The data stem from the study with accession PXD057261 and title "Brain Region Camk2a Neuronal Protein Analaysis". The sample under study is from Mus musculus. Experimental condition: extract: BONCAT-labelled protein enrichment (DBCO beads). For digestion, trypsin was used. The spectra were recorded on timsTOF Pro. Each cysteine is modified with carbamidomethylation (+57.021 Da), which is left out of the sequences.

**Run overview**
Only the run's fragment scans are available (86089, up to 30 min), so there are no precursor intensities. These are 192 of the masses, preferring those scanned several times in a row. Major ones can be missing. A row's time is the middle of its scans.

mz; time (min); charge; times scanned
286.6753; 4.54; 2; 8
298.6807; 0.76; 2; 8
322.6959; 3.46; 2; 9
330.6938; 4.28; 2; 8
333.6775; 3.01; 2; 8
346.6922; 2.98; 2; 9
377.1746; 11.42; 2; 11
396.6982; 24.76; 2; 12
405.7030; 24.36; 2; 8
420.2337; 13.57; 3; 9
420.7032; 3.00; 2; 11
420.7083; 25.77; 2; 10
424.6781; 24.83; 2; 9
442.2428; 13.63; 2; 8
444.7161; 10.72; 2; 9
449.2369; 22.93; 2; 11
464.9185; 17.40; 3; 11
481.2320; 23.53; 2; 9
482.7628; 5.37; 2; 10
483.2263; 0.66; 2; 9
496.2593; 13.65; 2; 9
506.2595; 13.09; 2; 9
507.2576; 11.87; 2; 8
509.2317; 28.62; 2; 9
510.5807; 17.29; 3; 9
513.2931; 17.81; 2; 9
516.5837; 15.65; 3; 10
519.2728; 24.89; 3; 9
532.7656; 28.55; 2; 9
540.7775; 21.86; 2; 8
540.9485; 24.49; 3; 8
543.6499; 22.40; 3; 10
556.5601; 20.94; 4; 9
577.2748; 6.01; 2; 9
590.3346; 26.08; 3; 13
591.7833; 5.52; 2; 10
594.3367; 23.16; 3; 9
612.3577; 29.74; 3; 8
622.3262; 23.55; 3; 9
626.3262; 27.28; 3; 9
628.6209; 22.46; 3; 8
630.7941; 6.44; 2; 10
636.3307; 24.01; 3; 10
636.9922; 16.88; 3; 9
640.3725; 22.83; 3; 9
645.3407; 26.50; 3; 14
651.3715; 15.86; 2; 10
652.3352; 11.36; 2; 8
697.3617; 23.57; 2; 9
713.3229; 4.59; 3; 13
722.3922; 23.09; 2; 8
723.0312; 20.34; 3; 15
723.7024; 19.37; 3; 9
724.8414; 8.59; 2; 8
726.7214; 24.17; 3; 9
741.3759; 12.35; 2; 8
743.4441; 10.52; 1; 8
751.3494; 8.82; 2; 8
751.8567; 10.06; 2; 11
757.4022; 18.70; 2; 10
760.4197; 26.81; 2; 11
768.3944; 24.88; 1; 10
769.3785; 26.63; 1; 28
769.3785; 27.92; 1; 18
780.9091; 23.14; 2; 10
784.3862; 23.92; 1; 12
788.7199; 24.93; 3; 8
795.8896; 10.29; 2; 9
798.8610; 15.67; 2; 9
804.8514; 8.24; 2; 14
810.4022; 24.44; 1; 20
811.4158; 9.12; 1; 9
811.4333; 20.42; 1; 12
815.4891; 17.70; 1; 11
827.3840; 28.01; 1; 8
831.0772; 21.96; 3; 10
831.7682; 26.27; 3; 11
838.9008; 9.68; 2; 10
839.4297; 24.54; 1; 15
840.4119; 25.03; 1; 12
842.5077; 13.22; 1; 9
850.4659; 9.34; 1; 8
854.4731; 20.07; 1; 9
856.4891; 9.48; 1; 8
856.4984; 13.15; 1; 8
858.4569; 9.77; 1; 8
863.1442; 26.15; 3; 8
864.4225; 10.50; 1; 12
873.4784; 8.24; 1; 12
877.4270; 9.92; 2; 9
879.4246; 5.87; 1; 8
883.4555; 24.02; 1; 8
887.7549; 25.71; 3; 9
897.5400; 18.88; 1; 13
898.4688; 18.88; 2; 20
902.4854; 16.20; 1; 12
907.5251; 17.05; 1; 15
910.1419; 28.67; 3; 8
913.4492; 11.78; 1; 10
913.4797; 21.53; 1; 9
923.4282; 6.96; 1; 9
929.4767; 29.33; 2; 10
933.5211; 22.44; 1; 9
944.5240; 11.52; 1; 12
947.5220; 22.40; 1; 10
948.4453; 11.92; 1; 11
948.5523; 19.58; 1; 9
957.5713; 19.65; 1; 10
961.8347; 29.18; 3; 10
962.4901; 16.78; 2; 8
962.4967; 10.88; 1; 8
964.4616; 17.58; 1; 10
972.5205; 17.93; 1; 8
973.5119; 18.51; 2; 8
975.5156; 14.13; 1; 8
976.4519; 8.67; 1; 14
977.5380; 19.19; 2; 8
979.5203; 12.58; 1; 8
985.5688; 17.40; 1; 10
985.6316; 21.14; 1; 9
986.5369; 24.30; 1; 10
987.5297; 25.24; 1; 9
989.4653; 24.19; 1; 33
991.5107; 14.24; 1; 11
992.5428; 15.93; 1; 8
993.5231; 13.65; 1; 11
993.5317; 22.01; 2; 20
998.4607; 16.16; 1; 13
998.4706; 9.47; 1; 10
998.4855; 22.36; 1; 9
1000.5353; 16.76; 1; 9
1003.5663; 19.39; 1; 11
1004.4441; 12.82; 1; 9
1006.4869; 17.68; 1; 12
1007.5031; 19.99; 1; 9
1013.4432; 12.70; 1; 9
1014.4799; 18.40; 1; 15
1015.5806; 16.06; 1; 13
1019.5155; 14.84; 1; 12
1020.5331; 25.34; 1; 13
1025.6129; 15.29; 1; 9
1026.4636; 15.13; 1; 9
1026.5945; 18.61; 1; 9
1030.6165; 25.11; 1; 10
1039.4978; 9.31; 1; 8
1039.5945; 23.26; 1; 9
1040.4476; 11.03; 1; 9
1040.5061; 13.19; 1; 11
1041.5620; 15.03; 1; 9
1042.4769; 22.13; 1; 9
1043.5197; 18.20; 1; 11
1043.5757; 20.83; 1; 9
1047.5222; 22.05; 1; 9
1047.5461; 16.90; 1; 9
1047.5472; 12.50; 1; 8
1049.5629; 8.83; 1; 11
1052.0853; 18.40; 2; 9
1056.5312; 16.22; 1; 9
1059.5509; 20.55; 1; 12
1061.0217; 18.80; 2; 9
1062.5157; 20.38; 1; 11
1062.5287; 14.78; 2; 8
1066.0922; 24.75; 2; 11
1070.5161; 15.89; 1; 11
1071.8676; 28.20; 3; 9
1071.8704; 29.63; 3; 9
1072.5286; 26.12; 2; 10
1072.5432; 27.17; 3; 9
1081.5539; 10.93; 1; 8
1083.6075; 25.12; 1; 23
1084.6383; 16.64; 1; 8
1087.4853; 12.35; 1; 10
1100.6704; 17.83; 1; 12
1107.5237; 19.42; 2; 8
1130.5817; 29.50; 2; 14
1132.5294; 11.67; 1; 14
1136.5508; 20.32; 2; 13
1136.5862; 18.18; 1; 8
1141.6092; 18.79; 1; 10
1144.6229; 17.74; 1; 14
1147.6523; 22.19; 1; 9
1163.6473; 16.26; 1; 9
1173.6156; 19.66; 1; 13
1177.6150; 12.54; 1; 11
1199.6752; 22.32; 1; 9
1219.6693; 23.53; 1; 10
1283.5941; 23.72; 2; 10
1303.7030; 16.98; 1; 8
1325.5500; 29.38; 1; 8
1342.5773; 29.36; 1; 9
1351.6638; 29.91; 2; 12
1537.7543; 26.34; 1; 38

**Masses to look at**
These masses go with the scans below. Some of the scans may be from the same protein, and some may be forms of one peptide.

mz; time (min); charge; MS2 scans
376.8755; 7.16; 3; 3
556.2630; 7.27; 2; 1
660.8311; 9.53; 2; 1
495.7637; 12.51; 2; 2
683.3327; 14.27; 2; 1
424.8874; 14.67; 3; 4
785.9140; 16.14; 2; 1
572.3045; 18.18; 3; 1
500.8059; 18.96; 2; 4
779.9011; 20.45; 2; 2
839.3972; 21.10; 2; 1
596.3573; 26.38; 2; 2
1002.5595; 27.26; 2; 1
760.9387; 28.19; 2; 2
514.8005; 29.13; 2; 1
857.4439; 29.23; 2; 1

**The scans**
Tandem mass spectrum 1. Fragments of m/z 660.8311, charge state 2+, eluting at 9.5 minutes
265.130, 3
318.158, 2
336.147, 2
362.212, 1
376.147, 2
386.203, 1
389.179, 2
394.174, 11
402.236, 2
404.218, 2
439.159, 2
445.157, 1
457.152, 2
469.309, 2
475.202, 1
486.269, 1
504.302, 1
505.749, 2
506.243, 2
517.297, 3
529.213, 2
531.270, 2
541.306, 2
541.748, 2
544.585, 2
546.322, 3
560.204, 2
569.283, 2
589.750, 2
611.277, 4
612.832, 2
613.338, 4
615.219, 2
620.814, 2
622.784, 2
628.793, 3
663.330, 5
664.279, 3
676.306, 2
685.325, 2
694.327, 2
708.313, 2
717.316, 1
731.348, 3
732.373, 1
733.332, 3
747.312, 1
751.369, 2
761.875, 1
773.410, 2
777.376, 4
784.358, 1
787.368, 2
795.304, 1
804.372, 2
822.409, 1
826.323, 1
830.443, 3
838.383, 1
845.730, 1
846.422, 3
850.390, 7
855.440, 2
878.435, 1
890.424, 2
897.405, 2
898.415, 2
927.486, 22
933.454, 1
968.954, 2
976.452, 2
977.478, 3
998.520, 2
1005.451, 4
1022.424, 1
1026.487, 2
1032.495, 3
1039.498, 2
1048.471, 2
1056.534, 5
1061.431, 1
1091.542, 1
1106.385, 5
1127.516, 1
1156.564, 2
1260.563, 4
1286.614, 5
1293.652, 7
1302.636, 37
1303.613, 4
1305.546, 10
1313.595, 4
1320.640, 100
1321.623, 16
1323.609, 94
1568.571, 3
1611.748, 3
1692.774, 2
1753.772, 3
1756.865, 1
Matched peaks: b2 265.13, y3-H2O 386.20, b3 394.17, y3 404.22, y4 517.30, b7 733.33, y7 773.41, b8 804.37, y8 830.44, y9 927.49, y10-NH3 1039.50, y10 1056.53
Proposed peptide: [+27.9949]-HVEPGNAAIQEK (40%)
Protein: Hydroxyacylglutathione hydrolase, mitochondrial (Hagh, Q99KB8), if the peptide is right

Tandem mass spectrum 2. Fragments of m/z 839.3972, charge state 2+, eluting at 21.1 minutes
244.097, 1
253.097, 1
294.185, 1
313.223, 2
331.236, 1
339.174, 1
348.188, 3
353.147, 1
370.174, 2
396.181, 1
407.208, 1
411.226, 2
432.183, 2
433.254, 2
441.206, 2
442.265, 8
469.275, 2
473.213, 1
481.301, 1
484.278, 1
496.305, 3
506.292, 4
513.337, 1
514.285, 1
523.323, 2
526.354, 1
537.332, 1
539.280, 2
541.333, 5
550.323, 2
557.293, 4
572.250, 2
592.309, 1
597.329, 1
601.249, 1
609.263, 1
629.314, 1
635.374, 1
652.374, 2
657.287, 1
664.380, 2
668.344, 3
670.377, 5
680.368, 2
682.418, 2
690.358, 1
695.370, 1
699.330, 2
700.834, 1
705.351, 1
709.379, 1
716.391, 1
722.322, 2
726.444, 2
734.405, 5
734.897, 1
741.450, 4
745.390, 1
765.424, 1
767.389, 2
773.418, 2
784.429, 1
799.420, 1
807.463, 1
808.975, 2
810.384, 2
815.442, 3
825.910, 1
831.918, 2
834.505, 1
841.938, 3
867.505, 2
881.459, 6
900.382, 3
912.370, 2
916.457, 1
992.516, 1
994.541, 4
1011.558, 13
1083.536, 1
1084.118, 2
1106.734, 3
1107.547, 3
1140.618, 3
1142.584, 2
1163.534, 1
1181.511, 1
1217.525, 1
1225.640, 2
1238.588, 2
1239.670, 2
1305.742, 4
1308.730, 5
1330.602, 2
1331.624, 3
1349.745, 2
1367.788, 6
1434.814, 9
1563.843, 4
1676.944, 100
Matched peaks: no ion series assigned
Proposed peptide: no confident match

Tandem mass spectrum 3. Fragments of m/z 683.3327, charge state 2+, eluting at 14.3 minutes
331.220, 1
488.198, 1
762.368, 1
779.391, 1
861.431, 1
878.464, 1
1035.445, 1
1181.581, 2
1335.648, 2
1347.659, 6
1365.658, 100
Matched peaks: y2 331.22, b5 488.20, y5-NH3 762.37, y5 779.39, y6-NH3 861.43, y6 878.46, b9 1035.45, y9 1181.58, p 1365.66
Proposed peptide: SPSSEVWFDRR (90%)
Protein: Serine/threonine-protein kinase mTOR (Mtor, Q9JLN9)

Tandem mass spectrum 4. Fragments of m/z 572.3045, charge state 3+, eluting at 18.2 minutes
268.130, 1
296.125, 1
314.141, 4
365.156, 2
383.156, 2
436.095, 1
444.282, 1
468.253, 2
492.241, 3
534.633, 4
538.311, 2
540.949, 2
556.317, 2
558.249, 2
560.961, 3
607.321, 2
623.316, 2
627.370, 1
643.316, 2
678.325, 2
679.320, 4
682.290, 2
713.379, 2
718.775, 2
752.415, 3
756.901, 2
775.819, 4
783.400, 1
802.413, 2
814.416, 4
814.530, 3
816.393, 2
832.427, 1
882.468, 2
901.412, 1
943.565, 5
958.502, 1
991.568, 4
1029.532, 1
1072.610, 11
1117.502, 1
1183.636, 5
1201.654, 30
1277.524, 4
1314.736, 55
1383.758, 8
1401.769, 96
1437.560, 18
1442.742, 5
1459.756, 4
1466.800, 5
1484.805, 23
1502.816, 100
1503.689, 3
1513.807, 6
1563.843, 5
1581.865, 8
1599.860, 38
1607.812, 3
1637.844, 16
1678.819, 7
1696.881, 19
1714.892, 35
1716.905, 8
Matched peaks: b3-H2O 296.13, b4-H2O 383.16, y4-NH3 556.32, y6 814.53, y7 943.57, y8 1072.61, y9-H2O 1183.64, y9 1201.65, y10 1314.74, y11-H2O 1383.76, y11 1401.77, y12-H2O 1484.81, y12 1502.82, y13-H2O 1581.87, y13 1599.86, p 1714.89
Proposed peptide: DPTSLEEEIKEIRR (99%)
Protein: Glycerol-3-phosphate acyltransferase 4 (Gpat4, Q8K2C8)

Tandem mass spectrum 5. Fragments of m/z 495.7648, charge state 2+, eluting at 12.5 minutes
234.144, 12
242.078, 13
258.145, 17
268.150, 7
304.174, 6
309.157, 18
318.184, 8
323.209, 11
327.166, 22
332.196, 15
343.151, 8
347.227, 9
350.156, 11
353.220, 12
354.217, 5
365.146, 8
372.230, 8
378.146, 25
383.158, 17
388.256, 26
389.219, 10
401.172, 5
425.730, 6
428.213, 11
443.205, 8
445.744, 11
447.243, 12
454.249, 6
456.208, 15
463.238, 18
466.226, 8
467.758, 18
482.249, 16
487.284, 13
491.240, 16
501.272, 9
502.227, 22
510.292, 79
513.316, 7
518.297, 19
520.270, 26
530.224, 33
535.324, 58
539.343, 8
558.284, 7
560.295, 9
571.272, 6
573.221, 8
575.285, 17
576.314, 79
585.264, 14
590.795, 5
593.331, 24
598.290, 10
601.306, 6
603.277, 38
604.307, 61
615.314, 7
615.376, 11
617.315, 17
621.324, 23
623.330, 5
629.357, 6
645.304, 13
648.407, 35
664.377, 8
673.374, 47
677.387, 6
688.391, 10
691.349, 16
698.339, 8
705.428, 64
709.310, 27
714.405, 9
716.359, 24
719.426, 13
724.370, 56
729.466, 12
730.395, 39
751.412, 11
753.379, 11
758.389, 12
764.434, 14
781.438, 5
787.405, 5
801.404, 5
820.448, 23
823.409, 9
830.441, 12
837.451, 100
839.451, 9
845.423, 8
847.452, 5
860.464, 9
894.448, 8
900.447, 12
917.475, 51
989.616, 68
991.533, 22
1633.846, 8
Matched peaks: y2-NH3 258.15, y3 388.26, a4 428.21, b4 456.21, y4-NH3 518.30, y4 535.32, a5 575.29, b5-H2O 585.26, b5 603.28, y5 648.41, b6 716.36
Proposed peptide: [+27.9949]-DAQLFIQK (30%)
Protein: Catalase (Cat, P24270), if the peptide is right

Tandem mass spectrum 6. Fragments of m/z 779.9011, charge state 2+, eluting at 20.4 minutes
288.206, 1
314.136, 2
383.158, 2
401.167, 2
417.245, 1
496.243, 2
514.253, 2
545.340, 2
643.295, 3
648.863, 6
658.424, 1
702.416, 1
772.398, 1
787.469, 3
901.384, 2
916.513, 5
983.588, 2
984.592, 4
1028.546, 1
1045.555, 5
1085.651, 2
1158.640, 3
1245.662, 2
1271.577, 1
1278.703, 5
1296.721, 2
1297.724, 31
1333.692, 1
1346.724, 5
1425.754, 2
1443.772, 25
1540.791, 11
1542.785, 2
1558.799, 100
Compared with scan 4, this peptide measures about 156.10 Da lighter. Shifted by that mass: scan 4's y6 to 658.42 (y5 here), y7 to 787.47 (y6 here), y8 to 916.51 (y7 here), y9 to 1045.56 (y8 here), y10 to 1158.64 (y9 here).
Matched peaks: y2 288.21, b3 314.14, b4-H2O 383.16, b4 401.17, y3 417.25, b5-H2O 496.24, b5 514.25, y4 545.34, b6 643.30, y5 658.42, y6 787.47, b8 901.38, y7 916.51, y8 1045.56, y9 1158.64, y10 1245.66, y11 1346.72, y12-H2O 1425.75, y12 1443.77, p 1558.80
Proposed peptide: DPTSLEEEIKEIR (99%)
Protein: Glycerol-3-phosphate acyltransferase 4 (Gpat4, Q8K2C8)

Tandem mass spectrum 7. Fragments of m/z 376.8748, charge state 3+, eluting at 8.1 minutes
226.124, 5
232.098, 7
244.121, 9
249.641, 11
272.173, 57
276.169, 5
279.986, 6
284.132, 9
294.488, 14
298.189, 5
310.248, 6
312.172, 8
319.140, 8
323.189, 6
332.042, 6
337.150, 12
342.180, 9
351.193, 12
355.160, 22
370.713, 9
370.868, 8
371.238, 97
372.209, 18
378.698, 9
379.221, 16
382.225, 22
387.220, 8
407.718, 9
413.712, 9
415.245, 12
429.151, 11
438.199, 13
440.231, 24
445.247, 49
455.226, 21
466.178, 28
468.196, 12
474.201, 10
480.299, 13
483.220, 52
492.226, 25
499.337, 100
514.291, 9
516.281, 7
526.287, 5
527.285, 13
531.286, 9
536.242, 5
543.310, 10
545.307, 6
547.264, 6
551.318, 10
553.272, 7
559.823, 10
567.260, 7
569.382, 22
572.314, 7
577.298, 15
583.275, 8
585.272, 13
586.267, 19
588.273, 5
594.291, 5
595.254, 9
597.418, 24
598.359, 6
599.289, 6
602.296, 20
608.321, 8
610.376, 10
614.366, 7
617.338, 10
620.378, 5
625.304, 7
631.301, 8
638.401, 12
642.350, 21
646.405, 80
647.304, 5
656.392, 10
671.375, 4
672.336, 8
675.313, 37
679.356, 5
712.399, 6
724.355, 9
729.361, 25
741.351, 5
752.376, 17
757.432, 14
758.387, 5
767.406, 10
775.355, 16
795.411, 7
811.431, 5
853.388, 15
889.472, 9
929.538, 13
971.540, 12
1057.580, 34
Matched peaks: y2 272.17, b3-H2O 337.15, b3 355.16, p-H2O^3 370.87, y3 371.24, y6-NH3^2 379.22, y7^2 445.25, a4 455.23, b4 483.22, y4 499.34, y5 646.41, b6-NH3 741.35, y6-NH3 757.43, b6 758.39, y7 889.47
Proposed peptide: [-18.0106]-EKDQFKVPR (60%)
Protein: Hydroxyacylglutathione hydrolase, mitochondrial (Hagh, Q99KB8), if the peptide is right

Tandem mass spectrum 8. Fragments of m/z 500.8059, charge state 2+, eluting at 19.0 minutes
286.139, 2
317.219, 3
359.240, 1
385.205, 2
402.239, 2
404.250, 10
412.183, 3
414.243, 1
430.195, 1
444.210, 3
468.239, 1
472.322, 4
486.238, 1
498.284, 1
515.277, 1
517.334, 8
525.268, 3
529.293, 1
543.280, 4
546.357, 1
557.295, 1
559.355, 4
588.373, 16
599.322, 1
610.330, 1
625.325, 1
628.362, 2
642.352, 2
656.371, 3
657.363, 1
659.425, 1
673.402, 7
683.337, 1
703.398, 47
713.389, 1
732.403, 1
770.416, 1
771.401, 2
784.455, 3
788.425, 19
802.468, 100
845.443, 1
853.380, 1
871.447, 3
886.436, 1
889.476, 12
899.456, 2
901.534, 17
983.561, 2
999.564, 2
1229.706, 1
Matched peaks: internal-VDA 286.14, y3 317.22, internal-VVDA 385.21, y4 404.25, y5 517.33, y6 588.37, y7 703.40, y8-H2O 784.46, y8 802.47, y9 901.53
Proposed peptide: VVVDALSGLK (99%)
Protein: Creatine kinase U-type, mitochondrial (Ckmt1, P30275)

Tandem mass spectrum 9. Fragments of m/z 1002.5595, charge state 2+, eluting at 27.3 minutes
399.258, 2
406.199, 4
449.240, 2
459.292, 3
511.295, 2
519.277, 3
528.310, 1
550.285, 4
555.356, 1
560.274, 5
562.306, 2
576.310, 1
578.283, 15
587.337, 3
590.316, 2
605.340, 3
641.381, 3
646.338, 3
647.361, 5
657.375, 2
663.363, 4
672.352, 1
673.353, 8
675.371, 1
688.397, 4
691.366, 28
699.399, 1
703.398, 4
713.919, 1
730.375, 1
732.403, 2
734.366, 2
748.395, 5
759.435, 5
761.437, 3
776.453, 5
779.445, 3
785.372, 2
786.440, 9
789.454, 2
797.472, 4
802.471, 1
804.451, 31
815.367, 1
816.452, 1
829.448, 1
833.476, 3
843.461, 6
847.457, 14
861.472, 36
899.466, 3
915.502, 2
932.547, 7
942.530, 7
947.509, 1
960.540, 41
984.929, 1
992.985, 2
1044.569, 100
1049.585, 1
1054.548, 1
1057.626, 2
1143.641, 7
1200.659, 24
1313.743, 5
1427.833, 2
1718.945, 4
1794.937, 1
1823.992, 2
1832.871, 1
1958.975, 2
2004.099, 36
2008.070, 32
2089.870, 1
Matched peaks: internal-LYE 406.20, b4 449.24, y4 459.29, a5 550.29, b5-H2O 560.27, b5 578.28, y13^2 657.38, b6-H2O 673.35, y6 688.40, b6 691.37, y14^2 713.92, y7 759.44, a7 776.45, b7-H2O 786.44, b7 804.45, a8 833.48, b8-H2O 843.46, b8 861.47, a9 932.55, b9-H2O 942.53, y9 947.51, b9 960.54, y10 1044.57, y11 1143.64, y12 1200.66, y13 1313.74, y16 1718.95, p 2004.10
Proposed peptide: TALYELLGVPSTATQAQIK (99%)
Protein: DnaJ homolog subfamily C member 30, mitochondrial (Dnajc30, P59041)

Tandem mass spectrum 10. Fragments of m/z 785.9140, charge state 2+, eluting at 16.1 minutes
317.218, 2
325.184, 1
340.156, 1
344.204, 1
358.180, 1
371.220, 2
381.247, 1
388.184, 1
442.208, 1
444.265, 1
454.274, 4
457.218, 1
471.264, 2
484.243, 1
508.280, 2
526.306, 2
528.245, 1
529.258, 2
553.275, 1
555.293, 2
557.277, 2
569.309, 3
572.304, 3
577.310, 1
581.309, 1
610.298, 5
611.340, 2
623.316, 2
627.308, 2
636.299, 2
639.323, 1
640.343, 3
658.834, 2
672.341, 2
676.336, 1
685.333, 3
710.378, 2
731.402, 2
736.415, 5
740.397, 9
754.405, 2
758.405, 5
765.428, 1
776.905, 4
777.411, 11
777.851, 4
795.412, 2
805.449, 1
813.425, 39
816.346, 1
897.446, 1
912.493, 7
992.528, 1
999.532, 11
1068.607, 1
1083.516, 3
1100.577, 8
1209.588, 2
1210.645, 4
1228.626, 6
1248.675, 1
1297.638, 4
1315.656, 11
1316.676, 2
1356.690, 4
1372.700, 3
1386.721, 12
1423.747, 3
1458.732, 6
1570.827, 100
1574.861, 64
Matched peaks: y3 317.22, b4-H2O 325.18, internal-ASQT 388.18, y4 454.27, b5 471.26, y5 569.31, b6 572.30, internal-PFDHL 610.30, y13-NH3^2 685.33, b8-H2O 740.40, b8 758.41, p-H2O^2 776.91, p-NH3^2 777.41, y7-H2O 795.41, y7 813.43, y8 912.49, y9 999.53, y10 1100.58, y11-H2O 1210.65, y11 1228.63, y12-H2O 1297.64, y12 1315.66, y13 1386.72, p 1570.83
Proposed peptide: LAASQTSVPFDHLGK (99%)
Protein: Casein kinase I isoform epsilon (Csnk1e, Q9JMK2)

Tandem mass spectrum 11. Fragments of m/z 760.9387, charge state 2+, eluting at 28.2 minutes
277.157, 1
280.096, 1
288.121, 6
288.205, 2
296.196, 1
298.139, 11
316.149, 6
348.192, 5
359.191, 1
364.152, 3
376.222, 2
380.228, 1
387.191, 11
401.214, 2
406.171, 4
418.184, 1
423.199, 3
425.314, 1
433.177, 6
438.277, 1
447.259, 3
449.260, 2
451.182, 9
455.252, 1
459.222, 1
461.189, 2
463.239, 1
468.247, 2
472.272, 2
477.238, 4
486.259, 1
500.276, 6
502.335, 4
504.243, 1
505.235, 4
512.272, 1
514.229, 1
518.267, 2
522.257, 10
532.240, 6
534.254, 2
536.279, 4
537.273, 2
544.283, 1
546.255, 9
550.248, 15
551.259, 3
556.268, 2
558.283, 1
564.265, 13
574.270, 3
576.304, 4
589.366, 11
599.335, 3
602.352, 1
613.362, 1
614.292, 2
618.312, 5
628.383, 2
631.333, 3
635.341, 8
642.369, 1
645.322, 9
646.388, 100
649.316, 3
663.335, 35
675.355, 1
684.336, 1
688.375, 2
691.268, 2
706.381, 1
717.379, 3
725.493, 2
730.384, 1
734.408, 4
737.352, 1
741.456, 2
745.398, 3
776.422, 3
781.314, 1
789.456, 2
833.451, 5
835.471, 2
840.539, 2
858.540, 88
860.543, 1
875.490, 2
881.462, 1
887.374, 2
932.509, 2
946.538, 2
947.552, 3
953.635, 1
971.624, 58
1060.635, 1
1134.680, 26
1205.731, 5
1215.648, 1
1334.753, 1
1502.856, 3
Matched peaks: internal-YL 277.16, internal-SEA 288.12, y2 288.21, b3-H2O 298.14, b3 316.15, internal-AYL 348.19, a4 359.19, internal-EAY 364.15, internal-YLV 376.22, b4 387.19, internal-AYLV 447.26, internal-SEAY 451.18, internal-EAYL 477.24, y4 502.34, a5 522.26, b5-H2O 532.24, b5 550.25, y5 589.37, y6-H2O 628.38, a6 635.34, b6-H2O 645.32, y6 646.39, b6 663.34, y7-H2O 741.46, y8-H2O 840.54, y8 858.54, b8 875.49, b9 932.51, y9 971.62, y10 1134.68, y11 1205.73, b12-H2O 1215.65, y12 1334.75
Proposed peptide: VSEAYLVLGSTILR (99%)
Protein: DnaJ homolog subfamily C member 30, mitochondrial (Dnajc30, P59041)

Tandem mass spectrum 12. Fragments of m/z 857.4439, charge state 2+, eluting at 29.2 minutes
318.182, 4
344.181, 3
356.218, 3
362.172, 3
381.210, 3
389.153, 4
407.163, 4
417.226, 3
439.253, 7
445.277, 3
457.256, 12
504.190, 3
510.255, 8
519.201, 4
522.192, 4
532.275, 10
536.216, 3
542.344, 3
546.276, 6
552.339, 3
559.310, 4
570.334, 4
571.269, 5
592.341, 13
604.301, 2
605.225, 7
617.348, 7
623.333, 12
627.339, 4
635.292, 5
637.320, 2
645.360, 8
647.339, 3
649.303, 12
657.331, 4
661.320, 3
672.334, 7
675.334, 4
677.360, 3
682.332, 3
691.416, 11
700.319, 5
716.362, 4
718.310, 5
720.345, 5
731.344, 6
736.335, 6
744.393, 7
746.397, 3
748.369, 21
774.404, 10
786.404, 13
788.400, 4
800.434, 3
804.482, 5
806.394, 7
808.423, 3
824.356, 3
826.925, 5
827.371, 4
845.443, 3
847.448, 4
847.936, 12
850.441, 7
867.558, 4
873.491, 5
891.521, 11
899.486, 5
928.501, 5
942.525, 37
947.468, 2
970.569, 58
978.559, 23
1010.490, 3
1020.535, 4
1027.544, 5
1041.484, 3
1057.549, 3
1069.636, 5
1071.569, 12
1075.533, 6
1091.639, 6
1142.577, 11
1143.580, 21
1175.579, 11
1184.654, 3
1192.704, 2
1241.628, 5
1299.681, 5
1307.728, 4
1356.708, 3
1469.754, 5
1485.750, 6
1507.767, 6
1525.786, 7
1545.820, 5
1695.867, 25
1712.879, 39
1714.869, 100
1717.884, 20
Matched peaks: b4-H2O 389.15, b4 407.16, y4 445.28, b5 522.19, y5 592.34, b6-H2O 605.23, y12-H2O^2 645.36, y6 691.42, b7-H2O 718.31, y7 804.48, y8 891.52, y9 978.56, y10 1091.64, y11 1192.70, y12 1307.73, y14-H2O 1507.77, y14 1525.79
Proposed peptide: STAM[+15.9949]DTLSSLVFQLGK (90%)
Protein: Serine/threonine-protein kinase mTOR (Mtor, Q9JLN9)
Another precursor seems to contribute: LLETIDQLYLEYAK (2+), giving b3 356.22, y3 381.21, y4 510.26, y6 786.40, y7 899.49, y8 1027.54, y9 1142.58, y11 1356.71, y12 1485.75

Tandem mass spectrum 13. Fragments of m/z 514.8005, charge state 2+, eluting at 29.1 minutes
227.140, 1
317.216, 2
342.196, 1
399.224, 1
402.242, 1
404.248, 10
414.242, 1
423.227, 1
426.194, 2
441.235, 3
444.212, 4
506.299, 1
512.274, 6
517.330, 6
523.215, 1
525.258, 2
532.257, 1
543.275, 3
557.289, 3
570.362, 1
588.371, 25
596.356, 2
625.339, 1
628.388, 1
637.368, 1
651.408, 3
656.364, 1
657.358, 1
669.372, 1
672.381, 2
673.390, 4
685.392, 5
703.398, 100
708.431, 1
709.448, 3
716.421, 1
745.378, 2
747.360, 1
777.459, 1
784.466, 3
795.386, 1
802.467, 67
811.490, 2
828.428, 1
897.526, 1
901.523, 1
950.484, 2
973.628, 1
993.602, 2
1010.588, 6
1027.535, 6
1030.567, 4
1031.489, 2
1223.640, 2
Against scan 8, the neutral mass is about 27.99 Da heavier. Shared peaks include that scan's y3, y4, y5, y6, y7, y8 and y9.
Matched peaks: b2 227.14, y3 317.22, internal-VDAL 399.22, y4 404.25, b4-H2O 423.23, b4 441.24, p-NH3^2 506.30, b5 512.27, y5 517.33, y6-H2O 570.36, y6 588.37, y7-H2O 685.39, y7 703.40, y8-H2O 784.47, y8 802.47, y9 901.52
Proposed peptide: [+27.9949]-VVVDALSGLK (85%)
Protein: Creatine kinase U-type, mitochondrial (Ckmt1, P30275)

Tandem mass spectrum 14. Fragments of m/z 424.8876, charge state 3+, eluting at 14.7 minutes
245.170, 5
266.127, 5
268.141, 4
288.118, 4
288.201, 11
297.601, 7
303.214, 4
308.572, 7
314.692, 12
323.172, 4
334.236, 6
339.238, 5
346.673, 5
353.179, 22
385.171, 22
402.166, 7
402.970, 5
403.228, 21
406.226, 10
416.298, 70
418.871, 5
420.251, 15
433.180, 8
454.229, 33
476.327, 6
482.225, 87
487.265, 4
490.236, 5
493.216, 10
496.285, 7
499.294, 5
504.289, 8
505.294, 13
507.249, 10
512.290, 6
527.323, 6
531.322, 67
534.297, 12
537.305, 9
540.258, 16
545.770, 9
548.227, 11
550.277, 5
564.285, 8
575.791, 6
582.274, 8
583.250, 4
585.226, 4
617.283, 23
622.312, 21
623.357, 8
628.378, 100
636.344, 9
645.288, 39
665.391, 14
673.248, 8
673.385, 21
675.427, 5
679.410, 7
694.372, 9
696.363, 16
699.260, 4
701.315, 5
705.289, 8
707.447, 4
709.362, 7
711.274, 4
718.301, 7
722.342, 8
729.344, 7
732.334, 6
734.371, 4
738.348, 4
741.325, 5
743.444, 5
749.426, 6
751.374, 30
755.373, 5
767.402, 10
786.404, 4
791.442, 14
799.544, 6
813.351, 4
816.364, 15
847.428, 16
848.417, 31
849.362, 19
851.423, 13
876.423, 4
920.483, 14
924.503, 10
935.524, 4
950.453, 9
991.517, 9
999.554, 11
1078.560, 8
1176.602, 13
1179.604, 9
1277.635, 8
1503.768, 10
Matched peaks: internal-SAE 288.12, y2 303.21, y5^2 314.69, b4 353.18, internal-PSAE 385.17, y3 416.30, a5 454.23, b5 482.23, y4 531.32, y5 628.38, b6 645.29, y6 791.44, y7 920.48, y8 991.52, y9 1078.56
Proposed peptide: PPSAEYPDLRK (90%)
Protein: Creatine kinase U-type, mitochondrial (Ckmt1, P30275)

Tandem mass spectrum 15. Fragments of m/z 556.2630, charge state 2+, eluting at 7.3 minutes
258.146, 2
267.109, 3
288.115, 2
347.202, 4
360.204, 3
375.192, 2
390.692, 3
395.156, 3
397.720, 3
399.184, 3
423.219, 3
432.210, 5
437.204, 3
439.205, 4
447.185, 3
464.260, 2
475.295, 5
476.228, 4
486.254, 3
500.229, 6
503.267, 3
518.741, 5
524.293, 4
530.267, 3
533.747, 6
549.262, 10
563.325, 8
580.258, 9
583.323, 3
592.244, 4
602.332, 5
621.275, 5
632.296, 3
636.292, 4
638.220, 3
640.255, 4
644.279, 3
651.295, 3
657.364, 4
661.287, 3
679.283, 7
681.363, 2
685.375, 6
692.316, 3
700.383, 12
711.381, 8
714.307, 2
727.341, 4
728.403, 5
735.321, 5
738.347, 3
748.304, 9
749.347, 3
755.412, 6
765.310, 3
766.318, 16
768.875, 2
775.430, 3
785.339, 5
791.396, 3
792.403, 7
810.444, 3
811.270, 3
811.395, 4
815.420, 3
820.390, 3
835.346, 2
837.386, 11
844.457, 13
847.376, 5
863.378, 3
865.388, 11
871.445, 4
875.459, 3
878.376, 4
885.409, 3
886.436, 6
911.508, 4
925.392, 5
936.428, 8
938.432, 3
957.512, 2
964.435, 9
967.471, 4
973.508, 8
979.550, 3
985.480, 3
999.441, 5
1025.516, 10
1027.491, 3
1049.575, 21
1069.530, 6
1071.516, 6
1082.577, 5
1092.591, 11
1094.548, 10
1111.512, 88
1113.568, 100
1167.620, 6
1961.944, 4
Matched peaks: no ion series assigned
Proposed peptide: unassigned

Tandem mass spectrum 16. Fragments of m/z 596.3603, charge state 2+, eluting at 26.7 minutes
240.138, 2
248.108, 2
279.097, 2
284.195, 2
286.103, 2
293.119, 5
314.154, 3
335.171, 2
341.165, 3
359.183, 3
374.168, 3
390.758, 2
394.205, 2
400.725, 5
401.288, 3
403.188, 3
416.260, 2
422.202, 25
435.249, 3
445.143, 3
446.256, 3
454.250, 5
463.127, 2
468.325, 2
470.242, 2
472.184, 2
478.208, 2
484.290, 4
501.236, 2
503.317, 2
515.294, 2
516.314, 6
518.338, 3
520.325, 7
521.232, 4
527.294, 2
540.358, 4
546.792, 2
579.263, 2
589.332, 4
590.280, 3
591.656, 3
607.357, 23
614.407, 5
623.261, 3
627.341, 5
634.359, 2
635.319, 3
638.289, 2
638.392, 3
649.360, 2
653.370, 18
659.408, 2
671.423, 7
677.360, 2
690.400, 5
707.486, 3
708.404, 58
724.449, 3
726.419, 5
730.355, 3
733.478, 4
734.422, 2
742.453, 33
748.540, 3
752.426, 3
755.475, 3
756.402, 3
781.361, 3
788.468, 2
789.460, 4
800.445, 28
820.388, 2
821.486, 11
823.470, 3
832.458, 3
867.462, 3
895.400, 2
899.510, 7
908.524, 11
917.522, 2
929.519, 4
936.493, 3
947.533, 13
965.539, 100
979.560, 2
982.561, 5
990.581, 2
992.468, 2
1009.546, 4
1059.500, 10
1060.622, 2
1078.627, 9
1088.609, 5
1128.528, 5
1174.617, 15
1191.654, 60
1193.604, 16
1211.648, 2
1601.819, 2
Matched peaks: b3 284.20, y8-NH3^2 446.26, y4 520.33, y5 607.36, y6-H2O 690.40, y6 708.40, y7 821.49, y8 908.52, y9-H2O 947.53, y9 965.54, y10-H2O 1060.62, y10 1078.63
Proposed peptide: LLGSLTSVFVR (99%)
Protein: Isoform 2 of Histone deacetylase 4 (Hdac4, Q6NZM9-2)

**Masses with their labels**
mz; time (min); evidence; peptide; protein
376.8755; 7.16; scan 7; [-18.0106]-EKDQFKVPR (uncertain); Hagh, if the peptide is right
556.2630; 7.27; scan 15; unknown; -
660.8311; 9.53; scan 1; [+27.9949]-HVEPGNAAIQEK (only a guess); Hagh, if the peptide is right
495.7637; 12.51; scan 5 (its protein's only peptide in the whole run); [+27.9949]-DAQLFIQK (only a guess); Cat, if the peptide is right (rests on one peptide)
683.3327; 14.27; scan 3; SPSSEVWFDRR; Mtor
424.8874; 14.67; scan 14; PPSAEYPDLRK; Ckmt1
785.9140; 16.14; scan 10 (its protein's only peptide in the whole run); LAASQTSVPFDHLGK; Csnk1e (rests on one peptide)
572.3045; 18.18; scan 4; DPTSLEEEIKEIRR; Gpat4
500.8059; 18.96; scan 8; VVVDALSGLK; Ckmt1
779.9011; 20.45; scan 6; DPTSLEEEIKEIR; Gpat4
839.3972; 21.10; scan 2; unknown; -
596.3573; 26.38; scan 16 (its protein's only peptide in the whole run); LLGSLTSVFVR; Hdac4 (rests on one peptide)
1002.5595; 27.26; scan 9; TALYELLGVPSTATQAQIK; Dnajc30
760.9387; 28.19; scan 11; VSEAYLVLGSTILR; Dnajc30
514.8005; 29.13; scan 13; [+27.9949]-VVVDALSGLK; Ckmt1
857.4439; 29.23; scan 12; STAM[+15.9949]DTLSSLVFQLGK; Mtor

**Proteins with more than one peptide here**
- Scans 3 and 12: 2 peptides of Serine/threonine-protein kinase mTOR (Mtor, Q9JLN9). These scans cover residues 1171-1186 and 2307-2317 of its 2549 residues.
- Scans 4 and 6: 2 peptides of Glycerol-3-phosphate acyltransferase 4 (Gpat4, Q8K2C8). These scans cover residues 84-97 of its 456 residues.
- Scans 8, 13 and 14: 2 peptides of Creatine kinase U-type, mitochondrial (Ckmt1, P30275). These scans cover residues 49-59 and 191-200 of its 418 residues.
- Scans 9 and 11: 2 peptides of DnaJ homolog subfamily C member 30, mitochondrial (Dnajc30, P59041). These scans cover residues 41-59 and 87-100 of its 219 residues.